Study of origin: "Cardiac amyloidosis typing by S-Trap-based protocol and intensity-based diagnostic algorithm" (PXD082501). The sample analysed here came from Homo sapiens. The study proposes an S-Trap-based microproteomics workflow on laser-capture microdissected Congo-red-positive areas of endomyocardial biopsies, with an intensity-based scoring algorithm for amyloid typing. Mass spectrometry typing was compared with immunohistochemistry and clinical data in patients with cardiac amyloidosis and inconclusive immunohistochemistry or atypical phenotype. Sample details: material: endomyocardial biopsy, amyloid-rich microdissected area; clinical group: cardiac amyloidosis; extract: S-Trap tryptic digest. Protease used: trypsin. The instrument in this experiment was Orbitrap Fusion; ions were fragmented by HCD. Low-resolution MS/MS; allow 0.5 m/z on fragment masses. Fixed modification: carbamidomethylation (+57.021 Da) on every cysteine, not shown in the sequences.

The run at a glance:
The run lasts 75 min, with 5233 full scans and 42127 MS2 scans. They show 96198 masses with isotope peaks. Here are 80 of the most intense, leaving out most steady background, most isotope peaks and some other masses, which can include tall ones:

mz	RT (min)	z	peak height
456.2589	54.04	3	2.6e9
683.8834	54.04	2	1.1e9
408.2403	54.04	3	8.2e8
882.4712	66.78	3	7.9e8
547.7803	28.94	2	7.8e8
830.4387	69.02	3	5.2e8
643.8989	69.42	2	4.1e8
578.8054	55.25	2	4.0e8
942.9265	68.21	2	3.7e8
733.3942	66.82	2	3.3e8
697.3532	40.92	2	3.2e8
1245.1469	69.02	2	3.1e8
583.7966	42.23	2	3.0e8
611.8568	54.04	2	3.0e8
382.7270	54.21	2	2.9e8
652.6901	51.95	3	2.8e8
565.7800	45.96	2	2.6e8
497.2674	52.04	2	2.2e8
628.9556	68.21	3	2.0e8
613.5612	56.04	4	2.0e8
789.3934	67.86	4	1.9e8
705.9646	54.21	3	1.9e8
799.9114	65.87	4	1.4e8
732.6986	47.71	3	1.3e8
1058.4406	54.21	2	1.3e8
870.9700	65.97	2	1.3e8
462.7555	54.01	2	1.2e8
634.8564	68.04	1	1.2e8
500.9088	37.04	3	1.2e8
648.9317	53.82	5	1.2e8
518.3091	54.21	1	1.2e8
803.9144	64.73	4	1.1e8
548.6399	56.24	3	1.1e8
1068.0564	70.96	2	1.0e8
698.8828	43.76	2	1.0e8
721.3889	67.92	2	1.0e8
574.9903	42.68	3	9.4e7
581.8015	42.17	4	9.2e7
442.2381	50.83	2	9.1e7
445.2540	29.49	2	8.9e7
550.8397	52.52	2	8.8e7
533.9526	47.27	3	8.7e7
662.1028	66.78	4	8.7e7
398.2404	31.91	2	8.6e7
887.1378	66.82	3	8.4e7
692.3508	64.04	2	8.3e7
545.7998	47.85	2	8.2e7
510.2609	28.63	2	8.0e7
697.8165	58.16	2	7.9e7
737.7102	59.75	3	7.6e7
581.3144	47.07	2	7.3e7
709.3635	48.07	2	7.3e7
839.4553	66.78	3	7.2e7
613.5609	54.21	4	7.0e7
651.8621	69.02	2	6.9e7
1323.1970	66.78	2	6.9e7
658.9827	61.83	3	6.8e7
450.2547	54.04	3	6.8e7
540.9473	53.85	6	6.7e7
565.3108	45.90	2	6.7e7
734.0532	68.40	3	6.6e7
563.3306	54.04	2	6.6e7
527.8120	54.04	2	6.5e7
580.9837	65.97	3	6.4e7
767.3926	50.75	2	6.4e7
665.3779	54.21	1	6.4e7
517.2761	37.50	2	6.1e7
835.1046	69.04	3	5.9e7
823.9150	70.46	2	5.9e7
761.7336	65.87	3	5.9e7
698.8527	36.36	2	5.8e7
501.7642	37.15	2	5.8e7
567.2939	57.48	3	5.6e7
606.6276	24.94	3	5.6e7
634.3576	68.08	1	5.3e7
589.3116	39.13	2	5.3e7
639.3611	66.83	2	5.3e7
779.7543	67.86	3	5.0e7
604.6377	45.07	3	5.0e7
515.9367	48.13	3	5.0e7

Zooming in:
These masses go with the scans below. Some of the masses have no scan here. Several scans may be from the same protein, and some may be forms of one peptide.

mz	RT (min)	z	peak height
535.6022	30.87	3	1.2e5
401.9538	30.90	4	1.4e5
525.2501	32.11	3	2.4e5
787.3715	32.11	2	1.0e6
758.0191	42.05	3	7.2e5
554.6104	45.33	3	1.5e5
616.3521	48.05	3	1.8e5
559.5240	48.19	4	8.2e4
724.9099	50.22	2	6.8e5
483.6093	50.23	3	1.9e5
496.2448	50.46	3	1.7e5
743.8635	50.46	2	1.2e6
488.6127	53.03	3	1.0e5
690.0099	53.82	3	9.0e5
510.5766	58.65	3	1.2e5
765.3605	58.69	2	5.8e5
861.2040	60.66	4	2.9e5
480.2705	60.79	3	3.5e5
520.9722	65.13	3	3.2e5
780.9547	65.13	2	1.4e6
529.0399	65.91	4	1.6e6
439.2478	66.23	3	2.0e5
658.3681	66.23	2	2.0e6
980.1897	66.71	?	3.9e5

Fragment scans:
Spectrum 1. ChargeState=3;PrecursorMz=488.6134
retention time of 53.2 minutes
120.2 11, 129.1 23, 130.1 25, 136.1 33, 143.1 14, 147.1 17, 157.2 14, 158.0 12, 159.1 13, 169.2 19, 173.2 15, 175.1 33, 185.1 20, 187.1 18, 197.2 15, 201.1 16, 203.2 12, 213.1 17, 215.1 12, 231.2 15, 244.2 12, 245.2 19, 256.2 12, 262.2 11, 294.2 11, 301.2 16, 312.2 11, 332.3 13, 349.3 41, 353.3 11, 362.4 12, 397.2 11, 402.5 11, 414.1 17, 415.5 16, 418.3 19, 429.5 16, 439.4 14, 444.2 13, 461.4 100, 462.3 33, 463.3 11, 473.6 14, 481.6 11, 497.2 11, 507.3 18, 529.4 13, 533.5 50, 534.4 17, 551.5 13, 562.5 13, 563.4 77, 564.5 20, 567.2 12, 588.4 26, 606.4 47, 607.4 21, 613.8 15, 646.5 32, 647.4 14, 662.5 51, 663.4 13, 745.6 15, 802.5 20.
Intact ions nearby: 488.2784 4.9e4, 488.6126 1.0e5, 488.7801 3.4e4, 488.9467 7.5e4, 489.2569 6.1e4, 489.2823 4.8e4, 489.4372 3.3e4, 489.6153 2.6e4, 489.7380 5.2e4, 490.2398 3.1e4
Sequence: VPGPPGTPVVTLSSR
ID confidence: 99%
Annotated peaks:
157.2: y1-H2O
169.2: a2
175.1: y1
197.2: b2
244.2: y2-H2O
245.2: y2-NH3
262.2: y2
349.3: y3
462.3: y4
463.3: y4 iso1
563.4: y5
564.5: y5 iso1
588.4: b7-H2O
606.4: b7
607.4: b7 iso1
662.5: y6
663.4: y6 iso1
802.5: b9

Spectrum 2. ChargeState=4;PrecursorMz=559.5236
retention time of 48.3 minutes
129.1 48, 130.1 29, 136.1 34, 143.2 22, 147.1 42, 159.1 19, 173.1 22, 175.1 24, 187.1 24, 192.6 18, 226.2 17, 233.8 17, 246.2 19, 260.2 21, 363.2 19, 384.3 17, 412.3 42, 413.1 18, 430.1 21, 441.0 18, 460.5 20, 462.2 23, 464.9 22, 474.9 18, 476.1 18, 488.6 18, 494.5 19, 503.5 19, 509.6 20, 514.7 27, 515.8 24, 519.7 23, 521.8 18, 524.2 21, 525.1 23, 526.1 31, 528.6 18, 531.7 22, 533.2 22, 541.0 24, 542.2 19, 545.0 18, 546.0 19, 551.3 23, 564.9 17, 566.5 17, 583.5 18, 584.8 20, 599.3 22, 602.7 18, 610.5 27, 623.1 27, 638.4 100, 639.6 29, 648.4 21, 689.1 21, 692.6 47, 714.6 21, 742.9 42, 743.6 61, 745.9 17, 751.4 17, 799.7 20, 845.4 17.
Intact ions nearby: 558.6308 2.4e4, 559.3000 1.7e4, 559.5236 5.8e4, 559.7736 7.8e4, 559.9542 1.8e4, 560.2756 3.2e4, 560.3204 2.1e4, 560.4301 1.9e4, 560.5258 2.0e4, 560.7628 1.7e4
Sequence: GRPTPEITWSREEGEFTDK
ID confidence: 99%
Annotated peaks:
129.1: y1-H2O
147.1: y1
159.1: imm. W
363.2: y3
412.3: b4
599.3: y10 2+
638.4: b6
692.6: y11 2+
742.9: y12 2+
751.4: b7
799.7: y13 2+

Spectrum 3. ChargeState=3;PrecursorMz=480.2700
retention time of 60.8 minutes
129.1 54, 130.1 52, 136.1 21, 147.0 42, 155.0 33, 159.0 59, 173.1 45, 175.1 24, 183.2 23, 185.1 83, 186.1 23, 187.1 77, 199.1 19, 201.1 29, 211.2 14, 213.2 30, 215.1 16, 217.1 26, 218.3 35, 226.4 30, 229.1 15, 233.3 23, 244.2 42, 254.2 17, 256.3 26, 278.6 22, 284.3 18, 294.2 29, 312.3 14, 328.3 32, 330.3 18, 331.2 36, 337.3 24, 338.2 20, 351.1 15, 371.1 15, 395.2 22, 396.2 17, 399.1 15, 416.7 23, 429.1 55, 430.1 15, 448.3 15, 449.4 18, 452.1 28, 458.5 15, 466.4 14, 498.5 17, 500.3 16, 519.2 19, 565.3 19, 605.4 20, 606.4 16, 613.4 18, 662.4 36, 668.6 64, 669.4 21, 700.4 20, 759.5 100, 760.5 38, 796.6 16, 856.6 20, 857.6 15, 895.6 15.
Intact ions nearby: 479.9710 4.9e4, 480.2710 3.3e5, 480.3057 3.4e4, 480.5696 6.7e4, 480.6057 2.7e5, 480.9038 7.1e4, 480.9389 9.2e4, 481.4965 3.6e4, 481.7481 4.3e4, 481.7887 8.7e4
Sequence: VLDTPGPPGPITFK
ID confidence: 99%
Annotated peaks:
129.1: y1-H2O
147.0: y1
185.1: a2
213.2: b2
294.2: y2
328.3: b3
395.2: y3
429.1: y8 2+
466.4: b10 2+
565.3: b6-H2O
605.4: y5
662.4: y6
759.5: y7
760.5: y7 iso1
856.6: y8

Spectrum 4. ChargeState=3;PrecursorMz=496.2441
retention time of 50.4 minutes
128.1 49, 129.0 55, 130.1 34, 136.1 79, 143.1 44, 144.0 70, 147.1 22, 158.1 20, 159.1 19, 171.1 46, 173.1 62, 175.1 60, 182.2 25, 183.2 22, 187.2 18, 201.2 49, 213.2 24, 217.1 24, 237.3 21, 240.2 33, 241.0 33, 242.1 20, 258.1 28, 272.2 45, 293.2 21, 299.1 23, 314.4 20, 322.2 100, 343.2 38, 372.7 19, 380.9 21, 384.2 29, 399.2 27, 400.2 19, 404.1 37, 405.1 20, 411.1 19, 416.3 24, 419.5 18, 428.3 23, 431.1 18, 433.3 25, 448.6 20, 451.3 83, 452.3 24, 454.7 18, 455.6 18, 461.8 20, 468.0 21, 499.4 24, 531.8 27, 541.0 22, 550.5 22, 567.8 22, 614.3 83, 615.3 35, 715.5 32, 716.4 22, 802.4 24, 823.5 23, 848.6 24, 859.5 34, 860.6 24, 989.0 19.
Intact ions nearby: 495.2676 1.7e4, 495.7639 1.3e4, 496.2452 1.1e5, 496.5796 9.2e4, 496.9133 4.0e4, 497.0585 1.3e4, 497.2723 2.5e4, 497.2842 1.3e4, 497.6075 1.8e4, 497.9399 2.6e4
Sequence: VTGLQEGSTYEFR
ID confidence: 99%
Annotated peaks:
136.1: imm. Y
158.1: y1-NH3
173.1: a2
175.1: y1
201.2: b2
240.2: b3-H2O
258.1: b3
322.2: y2
343.2: b7 2+
428.3: b9-H2O 2+
433.3: y3-H2O
451.3: y3
452.3: y3 iso1
499.4: b5
614.3: y4
715.5: y5
802.4: y6
859.5: y7
860.6: y7 iso1

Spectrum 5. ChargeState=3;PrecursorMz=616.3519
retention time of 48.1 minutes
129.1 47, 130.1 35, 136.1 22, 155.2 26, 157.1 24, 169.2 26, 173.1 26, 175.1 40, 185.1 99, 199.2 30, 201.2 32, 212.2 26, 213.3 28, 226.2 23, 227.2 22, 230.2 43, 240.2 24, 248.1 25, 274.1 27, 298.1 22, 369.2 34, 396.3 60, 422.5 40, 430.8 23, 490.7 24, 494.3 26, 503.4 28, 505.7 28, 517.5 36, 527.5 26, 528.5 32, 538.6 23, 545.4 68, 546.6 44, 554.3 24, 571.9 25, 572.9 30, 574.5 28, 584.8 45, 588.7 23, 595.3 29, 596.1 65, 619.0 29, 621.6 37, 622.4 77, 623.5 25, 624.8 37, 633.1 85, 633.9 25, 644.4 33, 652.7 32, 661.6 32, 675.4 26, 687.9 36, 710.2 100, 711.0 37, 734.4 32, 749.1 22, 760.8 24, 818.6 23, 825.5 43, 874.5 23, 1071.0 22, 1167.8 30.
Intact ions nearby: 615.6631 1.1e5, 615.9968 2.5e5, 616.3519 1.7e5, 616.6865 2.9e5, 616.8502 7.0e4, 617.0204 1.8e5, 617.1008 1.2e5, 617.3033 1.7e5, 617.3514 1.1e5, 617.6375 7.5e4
Sequence: VLDTPGPPQNLAVK[Methyl]EVR
ID confidence: 80%
Alternative assignments: VLDTPGPPQNLAVKE[Methyl]VR (confidence 10%)
The site of the modification is ambiguous.
Annotated peaks under the best match:
157.1: y1-H2O
175.1: y1
185.1: a2
213.3: b2
274.1: y2
422.5: y11 3+
545.4: y4
584.8: y10 2+
633.1: y11 2+
644.4: y5
661.6: y12 2+
710.2: y13 2+
760.8: y14 2+
874.5: y16 2+
1167.8: y10

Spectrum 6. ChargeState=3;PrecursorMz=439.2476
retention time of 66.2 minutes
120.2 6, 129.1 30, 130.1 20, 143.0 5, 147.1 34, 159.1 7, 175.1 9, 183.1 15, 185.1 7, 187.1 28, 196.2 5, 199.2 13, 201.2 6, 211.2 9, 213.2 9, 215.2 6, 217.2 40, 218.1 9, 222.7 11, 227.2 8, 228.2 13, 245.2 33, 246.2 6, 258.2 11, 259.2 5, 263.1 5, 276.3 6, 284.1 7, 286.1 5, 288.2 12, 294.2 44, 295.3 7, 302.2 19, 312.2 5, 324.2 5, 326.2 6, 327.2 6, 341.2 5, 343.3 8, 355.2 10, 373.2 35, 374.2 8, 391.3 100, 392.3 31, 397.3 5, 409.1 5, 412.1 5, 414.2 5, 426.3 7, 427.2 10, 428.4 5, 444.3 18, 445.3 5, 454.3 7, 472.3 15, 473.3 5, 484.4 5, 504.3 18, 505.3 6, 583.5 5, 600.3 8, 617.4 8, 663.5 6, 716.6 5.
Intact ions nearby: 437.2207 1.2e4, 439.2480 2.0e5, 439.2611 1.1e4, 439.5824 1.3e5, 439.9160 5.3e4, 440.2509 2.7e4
Sequence: AGEDVQVLIPFK
ID confidence: 99%
Annotated peaks:
120.2: imm. F
129.1: b2
147.1: y1
187.1: b4 2+ or y3-H2O 2+
258.2: b3
294.2: y2
355.2: b4-H2O
373.2: b4 or y3-H2O
391.3: y3
392.3: y3 iso1
444.3: a5
472.3: b5
473.3: b5 iso1
504.3: y4
505.3: y4 iso1
600.3: b6
617.4: y5
716.6: y6

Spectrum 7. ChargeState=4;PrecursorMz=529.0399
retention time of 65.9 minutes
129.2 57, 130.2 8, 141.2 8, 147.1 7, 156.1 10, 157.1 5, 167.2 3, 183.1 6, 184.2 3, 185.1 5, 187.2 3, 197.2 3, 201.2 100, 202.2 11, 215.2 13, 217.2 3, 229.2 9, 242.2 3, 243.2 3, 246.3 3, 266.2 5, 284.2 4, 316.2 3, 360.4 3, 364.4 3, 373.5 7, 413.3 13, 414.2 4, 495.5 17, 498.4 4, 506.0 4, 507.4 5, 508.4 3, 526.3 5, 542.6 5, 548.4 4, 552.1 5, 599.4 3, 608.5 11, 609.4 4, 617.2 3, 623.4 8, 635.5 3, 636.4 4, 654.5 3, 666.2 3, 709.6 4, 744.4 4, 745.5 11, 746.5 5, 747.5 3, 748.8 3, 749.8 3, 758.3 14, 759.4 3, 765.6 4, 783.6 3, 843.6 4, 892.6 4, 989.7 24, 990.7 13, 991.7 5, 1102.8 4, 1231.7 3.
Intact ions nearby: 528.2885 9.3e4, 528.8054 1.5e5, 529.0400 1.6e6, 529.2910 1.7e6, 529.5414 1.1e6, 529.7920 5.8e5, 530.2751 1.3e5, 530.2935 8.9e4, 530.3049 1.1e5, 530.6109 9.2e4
Sequence: DIEIKPSVELPFHTFNVK
ID confidence: 99%
Annotated peaks:
129.2: y1-H2O
147.1: y1
201.2: a2
229.2: b2
246.3: y2
360.4: y3
495.5: y8 2+
507.4: y4
552.1: y9 2+
599.4: b5
608.5: y5
609.4: y5 iso1
709.6: y12 2+
745.5: y6
746.5: y6 iso1
758.3: y13 2+
765.6: b7-H2O
783.6: b7
892.6: y7
989.7: y8
990.7: y8 iso1
1102.8: y9
1231.7: y10

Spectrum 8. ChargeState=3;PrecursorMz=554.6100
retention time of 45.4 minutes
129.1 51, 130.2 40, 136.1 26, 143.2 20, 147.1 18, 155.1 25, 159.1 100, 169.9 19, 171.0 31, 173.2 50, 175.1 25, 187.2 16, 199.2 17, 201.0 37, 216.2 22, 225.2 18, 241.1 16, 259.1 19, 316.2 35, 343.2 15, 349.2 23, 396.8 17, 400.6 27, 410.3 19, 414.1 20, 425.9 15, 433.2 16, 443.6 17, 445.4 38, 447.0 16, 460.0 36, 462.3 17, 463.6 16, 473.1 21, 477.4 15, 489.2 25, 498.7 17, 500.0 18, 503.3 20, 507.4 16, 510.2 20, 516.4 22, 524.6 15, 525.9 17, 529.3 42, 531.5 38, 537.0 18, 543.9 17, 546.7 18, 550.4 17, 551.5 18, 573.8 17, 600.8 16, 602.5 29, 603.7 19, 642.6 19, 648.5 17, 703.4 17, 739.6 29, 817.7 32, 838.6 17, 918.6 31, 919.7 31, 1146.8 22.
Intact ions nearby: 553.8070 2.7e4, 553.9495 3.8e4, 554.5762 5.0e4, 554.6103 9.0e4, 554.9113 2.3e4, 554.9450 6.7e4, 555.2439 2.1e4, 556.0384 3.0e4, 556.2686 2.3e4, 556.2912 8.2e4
Sequence: AEWEEVTNTAVEKR
ID confidence: 99%
Annotated peaks:
159.1: imm. W
173.2: a2
175.1: y1
201.0: b2
460.0: y8 2+
516.4: b4
531.5: y4
602.5: y5
703.4: y6
817.7: y7
918.6: y8
1146.8: y10

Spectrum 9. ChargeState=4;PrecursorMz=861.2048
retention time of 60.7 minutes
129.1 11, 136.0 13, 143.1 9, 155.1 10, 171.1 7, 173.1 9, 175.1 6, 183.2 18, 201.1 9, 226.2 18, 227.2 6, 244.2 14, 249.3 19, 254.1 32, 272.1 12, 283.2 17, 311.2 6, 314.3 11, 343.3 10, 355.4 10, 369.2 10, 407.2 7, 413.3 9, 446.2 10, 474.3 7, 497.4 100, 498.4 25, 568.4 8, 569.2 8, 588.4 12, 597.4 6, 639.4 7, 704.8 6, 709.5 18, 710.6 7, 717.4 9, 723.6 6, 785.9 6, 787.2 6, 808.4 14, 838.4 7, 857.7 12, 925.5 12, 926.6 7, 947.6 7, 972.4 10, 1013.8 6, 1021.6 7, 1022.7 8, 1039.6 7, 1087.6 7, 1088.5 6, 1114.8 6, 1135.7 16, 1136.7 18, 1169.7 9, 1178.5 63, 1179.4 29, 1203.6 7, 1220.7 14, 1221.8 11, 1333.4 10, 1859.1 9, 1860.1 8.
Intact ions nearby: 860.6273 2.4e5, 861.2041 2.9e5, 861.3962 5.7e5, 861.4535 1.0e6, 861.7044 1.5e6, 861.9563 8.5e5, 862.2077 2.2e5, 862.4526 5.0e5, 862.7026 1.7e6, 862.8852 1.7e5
Sequence: VTAVNEYGPGVPTDVPKPVLASDPLSEPDPPRK
ID confidence: 85%
Annotated peaks:
129.1: y1-H2O
136.0: imm. Y
183.2: b2-H2O
201.1: b2
244.2: a3
249.3: y4 2+
254.1: b3-H2O
272.1: b3
343.3: a4
355.4: y6 2+
497.4: y4
498.4: y4 iso1
568.4: y10 2+
597.4: b6-NH3
704.8: y13 2+
709.5: y6
710.6: y6 iso1
785.9: y22 3+
838.4: y7
925.5: y8
926.6: y8 iso1
972.4: y18 2+
1087.6: b11
1088.5: b11 iso1
1135.7: y10
1178.5: y22 2+
1333.4: y26 2+

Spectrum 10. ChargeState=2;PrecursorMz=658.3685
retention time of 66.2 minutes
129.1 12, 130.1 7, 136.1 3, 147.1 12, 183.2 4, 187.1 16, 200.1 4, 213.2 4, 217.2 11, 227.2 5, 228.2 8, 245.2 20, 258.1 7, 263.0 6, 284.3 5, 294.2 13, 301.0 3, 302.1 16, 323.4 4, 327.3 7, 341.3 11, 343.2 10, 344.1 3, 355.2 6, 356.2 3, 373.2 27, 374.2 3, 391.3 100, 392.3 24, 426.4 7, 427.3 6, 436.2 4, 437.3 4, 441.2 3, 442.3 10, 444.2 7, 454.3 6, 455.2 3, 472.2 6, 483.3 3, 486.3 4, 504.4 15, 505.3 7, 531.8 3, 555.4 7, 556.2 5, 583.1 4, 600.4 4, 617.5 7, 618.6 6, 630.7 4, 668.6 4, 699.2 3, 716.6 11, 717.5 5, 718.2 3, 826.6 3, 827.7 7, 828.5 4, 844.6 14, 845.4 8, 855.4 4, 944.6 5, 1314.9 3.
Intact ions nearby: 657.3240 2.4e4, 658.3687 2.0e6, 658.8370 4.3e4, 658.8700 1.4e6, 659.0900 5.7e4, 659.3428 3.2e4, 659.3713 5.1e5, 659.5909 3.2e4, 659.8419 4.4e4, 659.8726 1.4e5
The same neutral mass as scan 6, at another charge and at about the same time. Shared peaks include scan 6's b3, b5, y1, y2, y3, y4, y5 and y6.
Sequence: AGEDVQVLIPFK
ID confidence: 99%
Annotated peaks:
129.1: b2
147.1: y1
258.1: b3
294.2: y2
355.2: b4-H2O
373.2: b4
391.3: y3
392.3: y3 iso1
444.2: a5
454.3: b5-H2O
472.2: b5
486.3: y4-H2O
504.4: y4
505.3: y4 iso1
617.5: y5
716.6: y6
717.5: y6 iso1
844.6: y7
845.4: y7 iso1

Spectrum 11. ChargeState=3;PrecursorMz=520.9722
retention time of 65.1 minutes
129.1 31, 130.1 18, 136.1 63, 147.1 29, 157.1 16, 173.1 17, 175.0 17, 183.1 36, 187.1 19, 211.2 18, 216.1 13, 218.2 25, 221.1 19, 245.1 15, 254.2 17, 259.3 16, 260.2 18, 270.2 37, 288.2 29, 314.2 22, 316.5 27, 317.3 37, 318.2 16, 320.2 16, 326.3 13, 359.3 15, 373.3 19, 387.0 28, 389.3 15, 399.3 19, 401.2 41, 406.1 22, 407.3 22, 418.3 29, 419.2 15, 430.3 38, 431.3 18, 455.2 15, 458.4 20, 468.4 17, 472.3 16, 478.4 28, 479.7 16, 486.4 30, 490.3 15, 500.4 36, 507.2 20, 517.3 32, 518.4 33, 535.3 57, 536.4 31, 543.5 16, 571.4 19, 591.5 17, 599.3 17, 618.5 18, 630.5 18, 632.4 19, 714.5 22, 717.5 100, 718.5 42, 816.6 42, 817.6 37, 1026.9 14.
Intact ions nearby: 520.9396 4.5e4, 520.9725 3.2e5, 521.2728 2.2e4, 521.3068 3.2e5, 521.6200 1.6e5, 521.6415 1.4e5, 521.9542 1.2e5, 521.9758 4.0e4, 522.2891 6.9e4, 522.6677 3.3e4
Sequence: YGVSQPLVSSIIVAK
ID confidence: 99%
Annotated peaks:
129.1: y1-H2O
136.1: imm. Y
147.1: y1
218.2: y2
221.1: b2
317.3: y3
320.2: b3
359.3: y7 2+
373.3: b7 2+
430.3: y4
535.3: b5
543.5: y5
630.5: y6
632.4: b6
717.5: y7
718.5: y7 iso1
816.6: y8

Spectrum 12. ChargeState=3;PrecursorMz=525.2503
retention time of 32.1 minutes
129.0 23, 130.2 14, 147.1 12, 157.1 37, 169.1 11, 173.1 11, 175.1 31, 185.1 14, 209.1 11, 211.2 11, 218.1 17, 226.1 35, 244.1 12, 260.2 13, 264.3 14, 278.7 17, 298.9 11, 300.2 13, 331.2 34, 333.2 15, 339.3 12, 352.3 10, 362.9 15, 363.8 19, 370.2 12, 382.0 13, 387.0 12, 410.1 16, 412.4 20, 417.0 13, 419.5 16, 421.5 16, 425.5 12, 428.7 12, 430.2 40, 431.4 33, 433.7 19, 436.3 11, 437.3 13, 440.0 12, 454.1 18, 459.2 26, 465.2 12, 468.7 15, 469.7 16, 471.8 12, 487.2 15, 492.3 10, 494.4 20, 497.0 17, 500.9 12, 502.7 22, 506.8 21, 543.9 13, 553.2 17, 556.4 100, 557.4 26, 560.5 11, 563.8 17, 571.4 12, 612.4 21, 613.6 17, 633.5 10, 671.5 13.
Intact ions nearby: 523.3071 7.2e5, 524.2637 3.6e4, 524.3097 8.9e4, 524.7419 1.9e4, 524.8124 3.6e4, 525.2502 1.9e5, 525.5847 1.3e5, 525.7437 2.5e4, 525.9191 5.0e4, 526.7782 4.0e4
Sequence: VGASDPSDSSDPQIAK
ID confidence: 99%
Annotated peaks:
147.1: y1
157.1: b2
218.1: y2
331.2: y3
430.2: b5
556.4: y5
557.4: y5 iso1

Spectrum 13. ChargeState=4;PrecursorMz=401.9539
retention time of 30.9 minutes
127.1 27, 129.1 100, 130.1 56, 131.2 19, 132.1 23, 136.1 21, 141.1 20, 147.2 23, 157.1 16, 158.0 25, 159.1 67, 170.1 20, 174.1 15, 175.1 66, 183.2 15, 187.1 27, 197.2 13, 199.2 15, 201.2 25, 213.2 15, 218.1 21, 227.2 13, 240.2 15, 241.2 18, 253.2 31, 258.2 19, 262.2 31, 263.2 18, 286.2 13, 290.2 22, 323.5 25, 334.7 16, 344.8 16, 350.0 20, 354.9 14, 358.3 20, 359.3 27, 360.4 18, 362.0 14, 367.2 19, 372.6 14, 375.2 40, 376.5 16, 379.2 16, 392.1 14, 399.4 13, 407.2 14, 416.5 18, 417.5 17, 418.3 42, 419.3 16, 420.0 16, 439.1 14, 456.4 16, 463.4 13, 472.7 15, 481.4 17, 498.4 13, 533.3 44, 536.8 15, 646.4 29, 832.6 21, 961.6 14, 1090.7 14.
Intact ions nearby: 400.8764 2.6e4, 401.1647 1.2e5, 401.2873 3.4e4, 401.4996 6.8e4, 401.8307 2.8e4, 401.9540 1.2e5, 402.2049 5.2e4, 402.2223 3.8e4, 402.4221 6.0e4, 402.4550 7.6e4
Sequence: VWTKEEGELDKDR
ID confidence: 99%
Annotated peaks:
159.1: imm. W
175.1: y1
258.2: a2 or b4 2+
286.2: b2
290.2: y2
359.3: a3
418.3: y3
419.3: y3 iso1
481.4: y8 2+
498.4: b4-NH3
533.3: y4
536.8: b9 2+ or y9-H2O 2+
646.4: y5
832.6: y7
961.6: y8
1090.7: y9

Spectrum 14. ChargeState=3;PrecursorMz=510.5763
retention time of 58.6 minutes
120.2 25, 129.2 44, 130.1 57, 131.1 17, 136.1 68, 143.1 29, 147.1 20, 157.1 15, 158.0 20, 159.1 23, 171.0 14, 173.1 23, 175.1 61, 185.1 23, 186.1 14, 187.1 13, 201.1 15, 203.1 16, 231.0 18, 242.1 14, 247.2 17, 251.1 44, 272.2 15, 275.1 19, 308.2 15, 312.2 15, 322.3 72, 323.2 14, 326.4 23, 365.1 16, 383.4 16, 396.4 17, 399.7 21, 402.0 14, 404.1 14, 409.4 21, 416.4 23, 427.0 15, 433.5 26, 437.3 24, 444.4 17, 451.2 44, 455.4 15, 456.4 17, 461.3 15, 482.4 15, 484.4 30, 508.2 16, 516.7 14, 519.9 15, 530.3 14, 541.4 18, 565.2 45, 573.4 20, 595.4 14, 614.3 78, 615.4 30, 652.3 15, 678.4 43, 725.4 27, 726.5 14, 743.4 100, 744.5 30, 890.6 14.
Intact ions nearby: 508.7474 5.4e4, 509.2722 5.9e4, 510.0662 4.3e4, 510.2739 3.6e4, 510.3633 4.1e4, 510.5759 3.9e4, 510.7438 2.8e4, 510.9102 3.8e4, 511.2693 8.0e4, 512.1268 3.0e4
Sequence: TTGLEEGVEYEFR
ID confidence: 99%
Annotated peaks:
120.2: imm. F
136.1: imm. Y
157.1: y1-H2O
175.1: y1
185.1: b2-H2O
203.1: b2
242.1: b3-H2O
322.3: y2
451.2: y3
614.3: y4
615.4: y4 iso1
678.4: b12 2+
743.4: y5
744.5: y5 iso1

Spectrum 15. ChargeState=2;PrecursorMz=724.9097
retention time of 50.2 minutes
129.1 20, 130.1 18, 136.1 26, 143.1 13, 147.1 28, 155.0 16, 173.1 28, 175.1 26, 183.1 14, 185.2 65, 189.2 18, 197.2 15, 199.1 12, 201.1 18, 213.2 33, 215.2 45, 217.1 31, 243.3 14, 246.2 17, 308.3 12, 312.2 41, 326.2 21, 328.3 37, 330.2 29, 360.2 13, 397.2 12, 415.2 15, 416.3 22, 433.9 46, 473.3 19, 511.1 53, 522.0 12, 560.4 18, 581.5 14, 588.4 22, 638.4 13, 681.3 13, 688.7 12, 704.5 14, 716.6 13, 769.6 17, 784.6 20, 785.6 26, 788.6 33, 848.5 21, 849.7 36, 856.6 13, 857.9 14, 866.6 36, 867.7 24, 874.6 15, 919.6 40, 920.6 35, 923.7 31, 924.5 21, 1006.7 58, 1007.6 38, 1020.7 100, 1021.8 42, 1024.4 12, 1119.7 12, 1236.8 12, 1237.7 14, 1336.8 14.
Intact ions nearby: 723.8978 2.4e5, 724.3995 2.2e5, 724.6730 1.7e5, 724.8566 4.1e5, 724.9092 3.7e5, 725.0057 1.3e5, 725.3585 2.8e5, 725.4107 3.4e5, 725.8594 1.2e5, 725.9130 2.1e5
Sequence: VLDTPGPPQNLAVK
ID confidence: 99%
Annotated peaks:
129.1: y1-H2O
147.1: y1
185.2: a2
213.2: b2
246.2: y2
328.3: b3
433.9: y8 2+
511.1: y10 2+
769.6: y7
866.6: y8
867.7: y8 iso1
923.7: y9
924.5: y9 iso1
1020.7: y10
1021.8: y10 iso1
1236.8: y12

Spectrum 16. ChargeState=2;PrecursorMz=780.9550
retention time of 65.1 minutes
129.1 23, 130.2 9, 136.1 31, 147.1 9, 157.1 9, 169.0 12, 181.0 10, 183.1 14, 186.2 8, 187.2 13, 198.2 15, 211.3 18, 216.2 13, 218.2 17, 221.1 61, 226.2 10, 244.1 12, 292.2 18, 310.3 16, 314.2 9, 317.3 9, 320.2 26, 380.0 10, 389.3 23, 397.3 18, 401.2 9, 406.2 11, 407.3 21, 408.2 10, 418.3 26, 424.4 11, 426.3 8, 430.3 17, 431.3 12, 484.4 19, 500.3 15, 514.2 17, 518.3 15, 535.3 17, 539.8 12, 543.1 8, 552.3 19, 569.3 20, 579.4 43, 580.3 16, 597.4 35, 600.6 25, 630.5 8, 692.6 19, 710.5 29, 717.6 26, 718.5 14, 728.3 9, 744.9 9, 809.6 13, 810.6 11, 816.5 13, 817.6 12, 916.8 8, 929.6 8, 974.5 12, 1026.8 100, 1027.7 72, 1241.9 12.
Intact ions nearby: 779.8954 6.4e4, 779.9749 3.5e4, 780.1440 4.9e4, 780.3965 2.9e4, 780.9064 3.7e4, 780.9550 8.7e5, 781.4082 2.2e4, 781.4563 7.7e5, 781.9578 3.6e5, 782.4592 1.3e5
The same neutral mass as scan 11, at another charge and at about the same time. Shared peaks include scan 11's b5, y1, y2, y3, y4, y6, y7 and y8.
Sequence: YGVSQPLVSSIIVAK
ID confidence: 99%
Annotated peaks:
129.1: y1-H2O
147.1: y1
218.2: y2
221.1: b2
292.2: a3
317.3: y3
320.2: b3
389.3: b4-H2O
407.3: b4
430.3: y4
518.3: b5-NH3
535.3: b5
630.5: y6
717.6: y7
718.5: y7 iso1
816.5: y8
929.6: y9
1026.8: y10
1027.7: y10 iso1

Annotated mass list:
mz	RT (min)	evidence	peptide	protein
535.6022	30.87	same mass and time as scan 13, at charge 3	VWTKEEGELDKDR	TTN
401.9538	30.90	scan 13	VWTKEEGELDKDR	TTN
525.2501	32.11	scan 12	VGASDPSDSSDPQIAK	TTN
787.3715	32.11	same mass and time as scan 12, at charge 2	VGASDPSDSSDPQIAK	TTN
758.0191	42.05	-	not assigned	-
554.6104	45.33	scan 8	AEWEEVTNTAVEKR	TTN
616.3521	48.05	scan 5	VLDTPGPPQNLAVK[Methyl]EVR (site uncertain)	TTN
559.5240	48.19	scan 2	GRPTPEITWSREEGEFTDK	TTN
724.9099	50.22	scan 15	VLDTPGPPQNLAVK	TTN
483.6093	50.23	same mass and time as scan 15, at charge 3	VLDTPGPPQNLAVK	TTN
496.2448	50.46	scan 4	VTGLQEGSTYEFR	TTN
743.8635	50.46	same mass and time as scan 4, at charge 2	VTGLQEGSTYEFR	TTN
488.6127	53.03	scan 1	VPGPPGTPVVTLSSR	TTN
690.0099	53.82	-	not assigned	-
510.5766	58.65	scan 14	TTGLEEGVEYEFR	TTN
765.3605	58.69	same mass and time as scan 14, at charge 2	TTGLEEGVEYEFR	TTN
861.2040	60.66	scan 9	VTAVNEYGPGVPTDVPKPVLASDPLSEPDPPRK	TTN
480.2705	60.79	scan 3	VLDTPGPPGPITFK	TTN
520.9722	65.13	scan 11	YGVSQPLVSSIIVAK	TTN
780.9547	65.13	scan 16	YGVSQPLVSSIIVAK	TTN
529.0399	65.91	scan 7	DIEIKPSVELPFHTFNVK	TTN
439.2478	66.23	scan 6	AGEDVQVLIPFK	TTN
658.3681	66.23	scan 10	AGEDVQVLIPFK	TTN
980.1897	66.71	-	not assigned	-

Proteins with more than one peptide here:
- Scans 1, 2, 3, 4, 5, 6, 7, 8, 9, 10, 11, 12, 13, 14, 15 and 16: 14 peptides of Titin (TTN, Q8WZ42). These scans cover residues 16064-16076, 16471-16484, 19699-19731, 21560-21572, 23267-23281, 23329-23341, 24977-24995, 25039-25055, 26317-26334, 27090-27105, 28212-28223, 28664-28678 and 29372-29385 of its 34350 residues.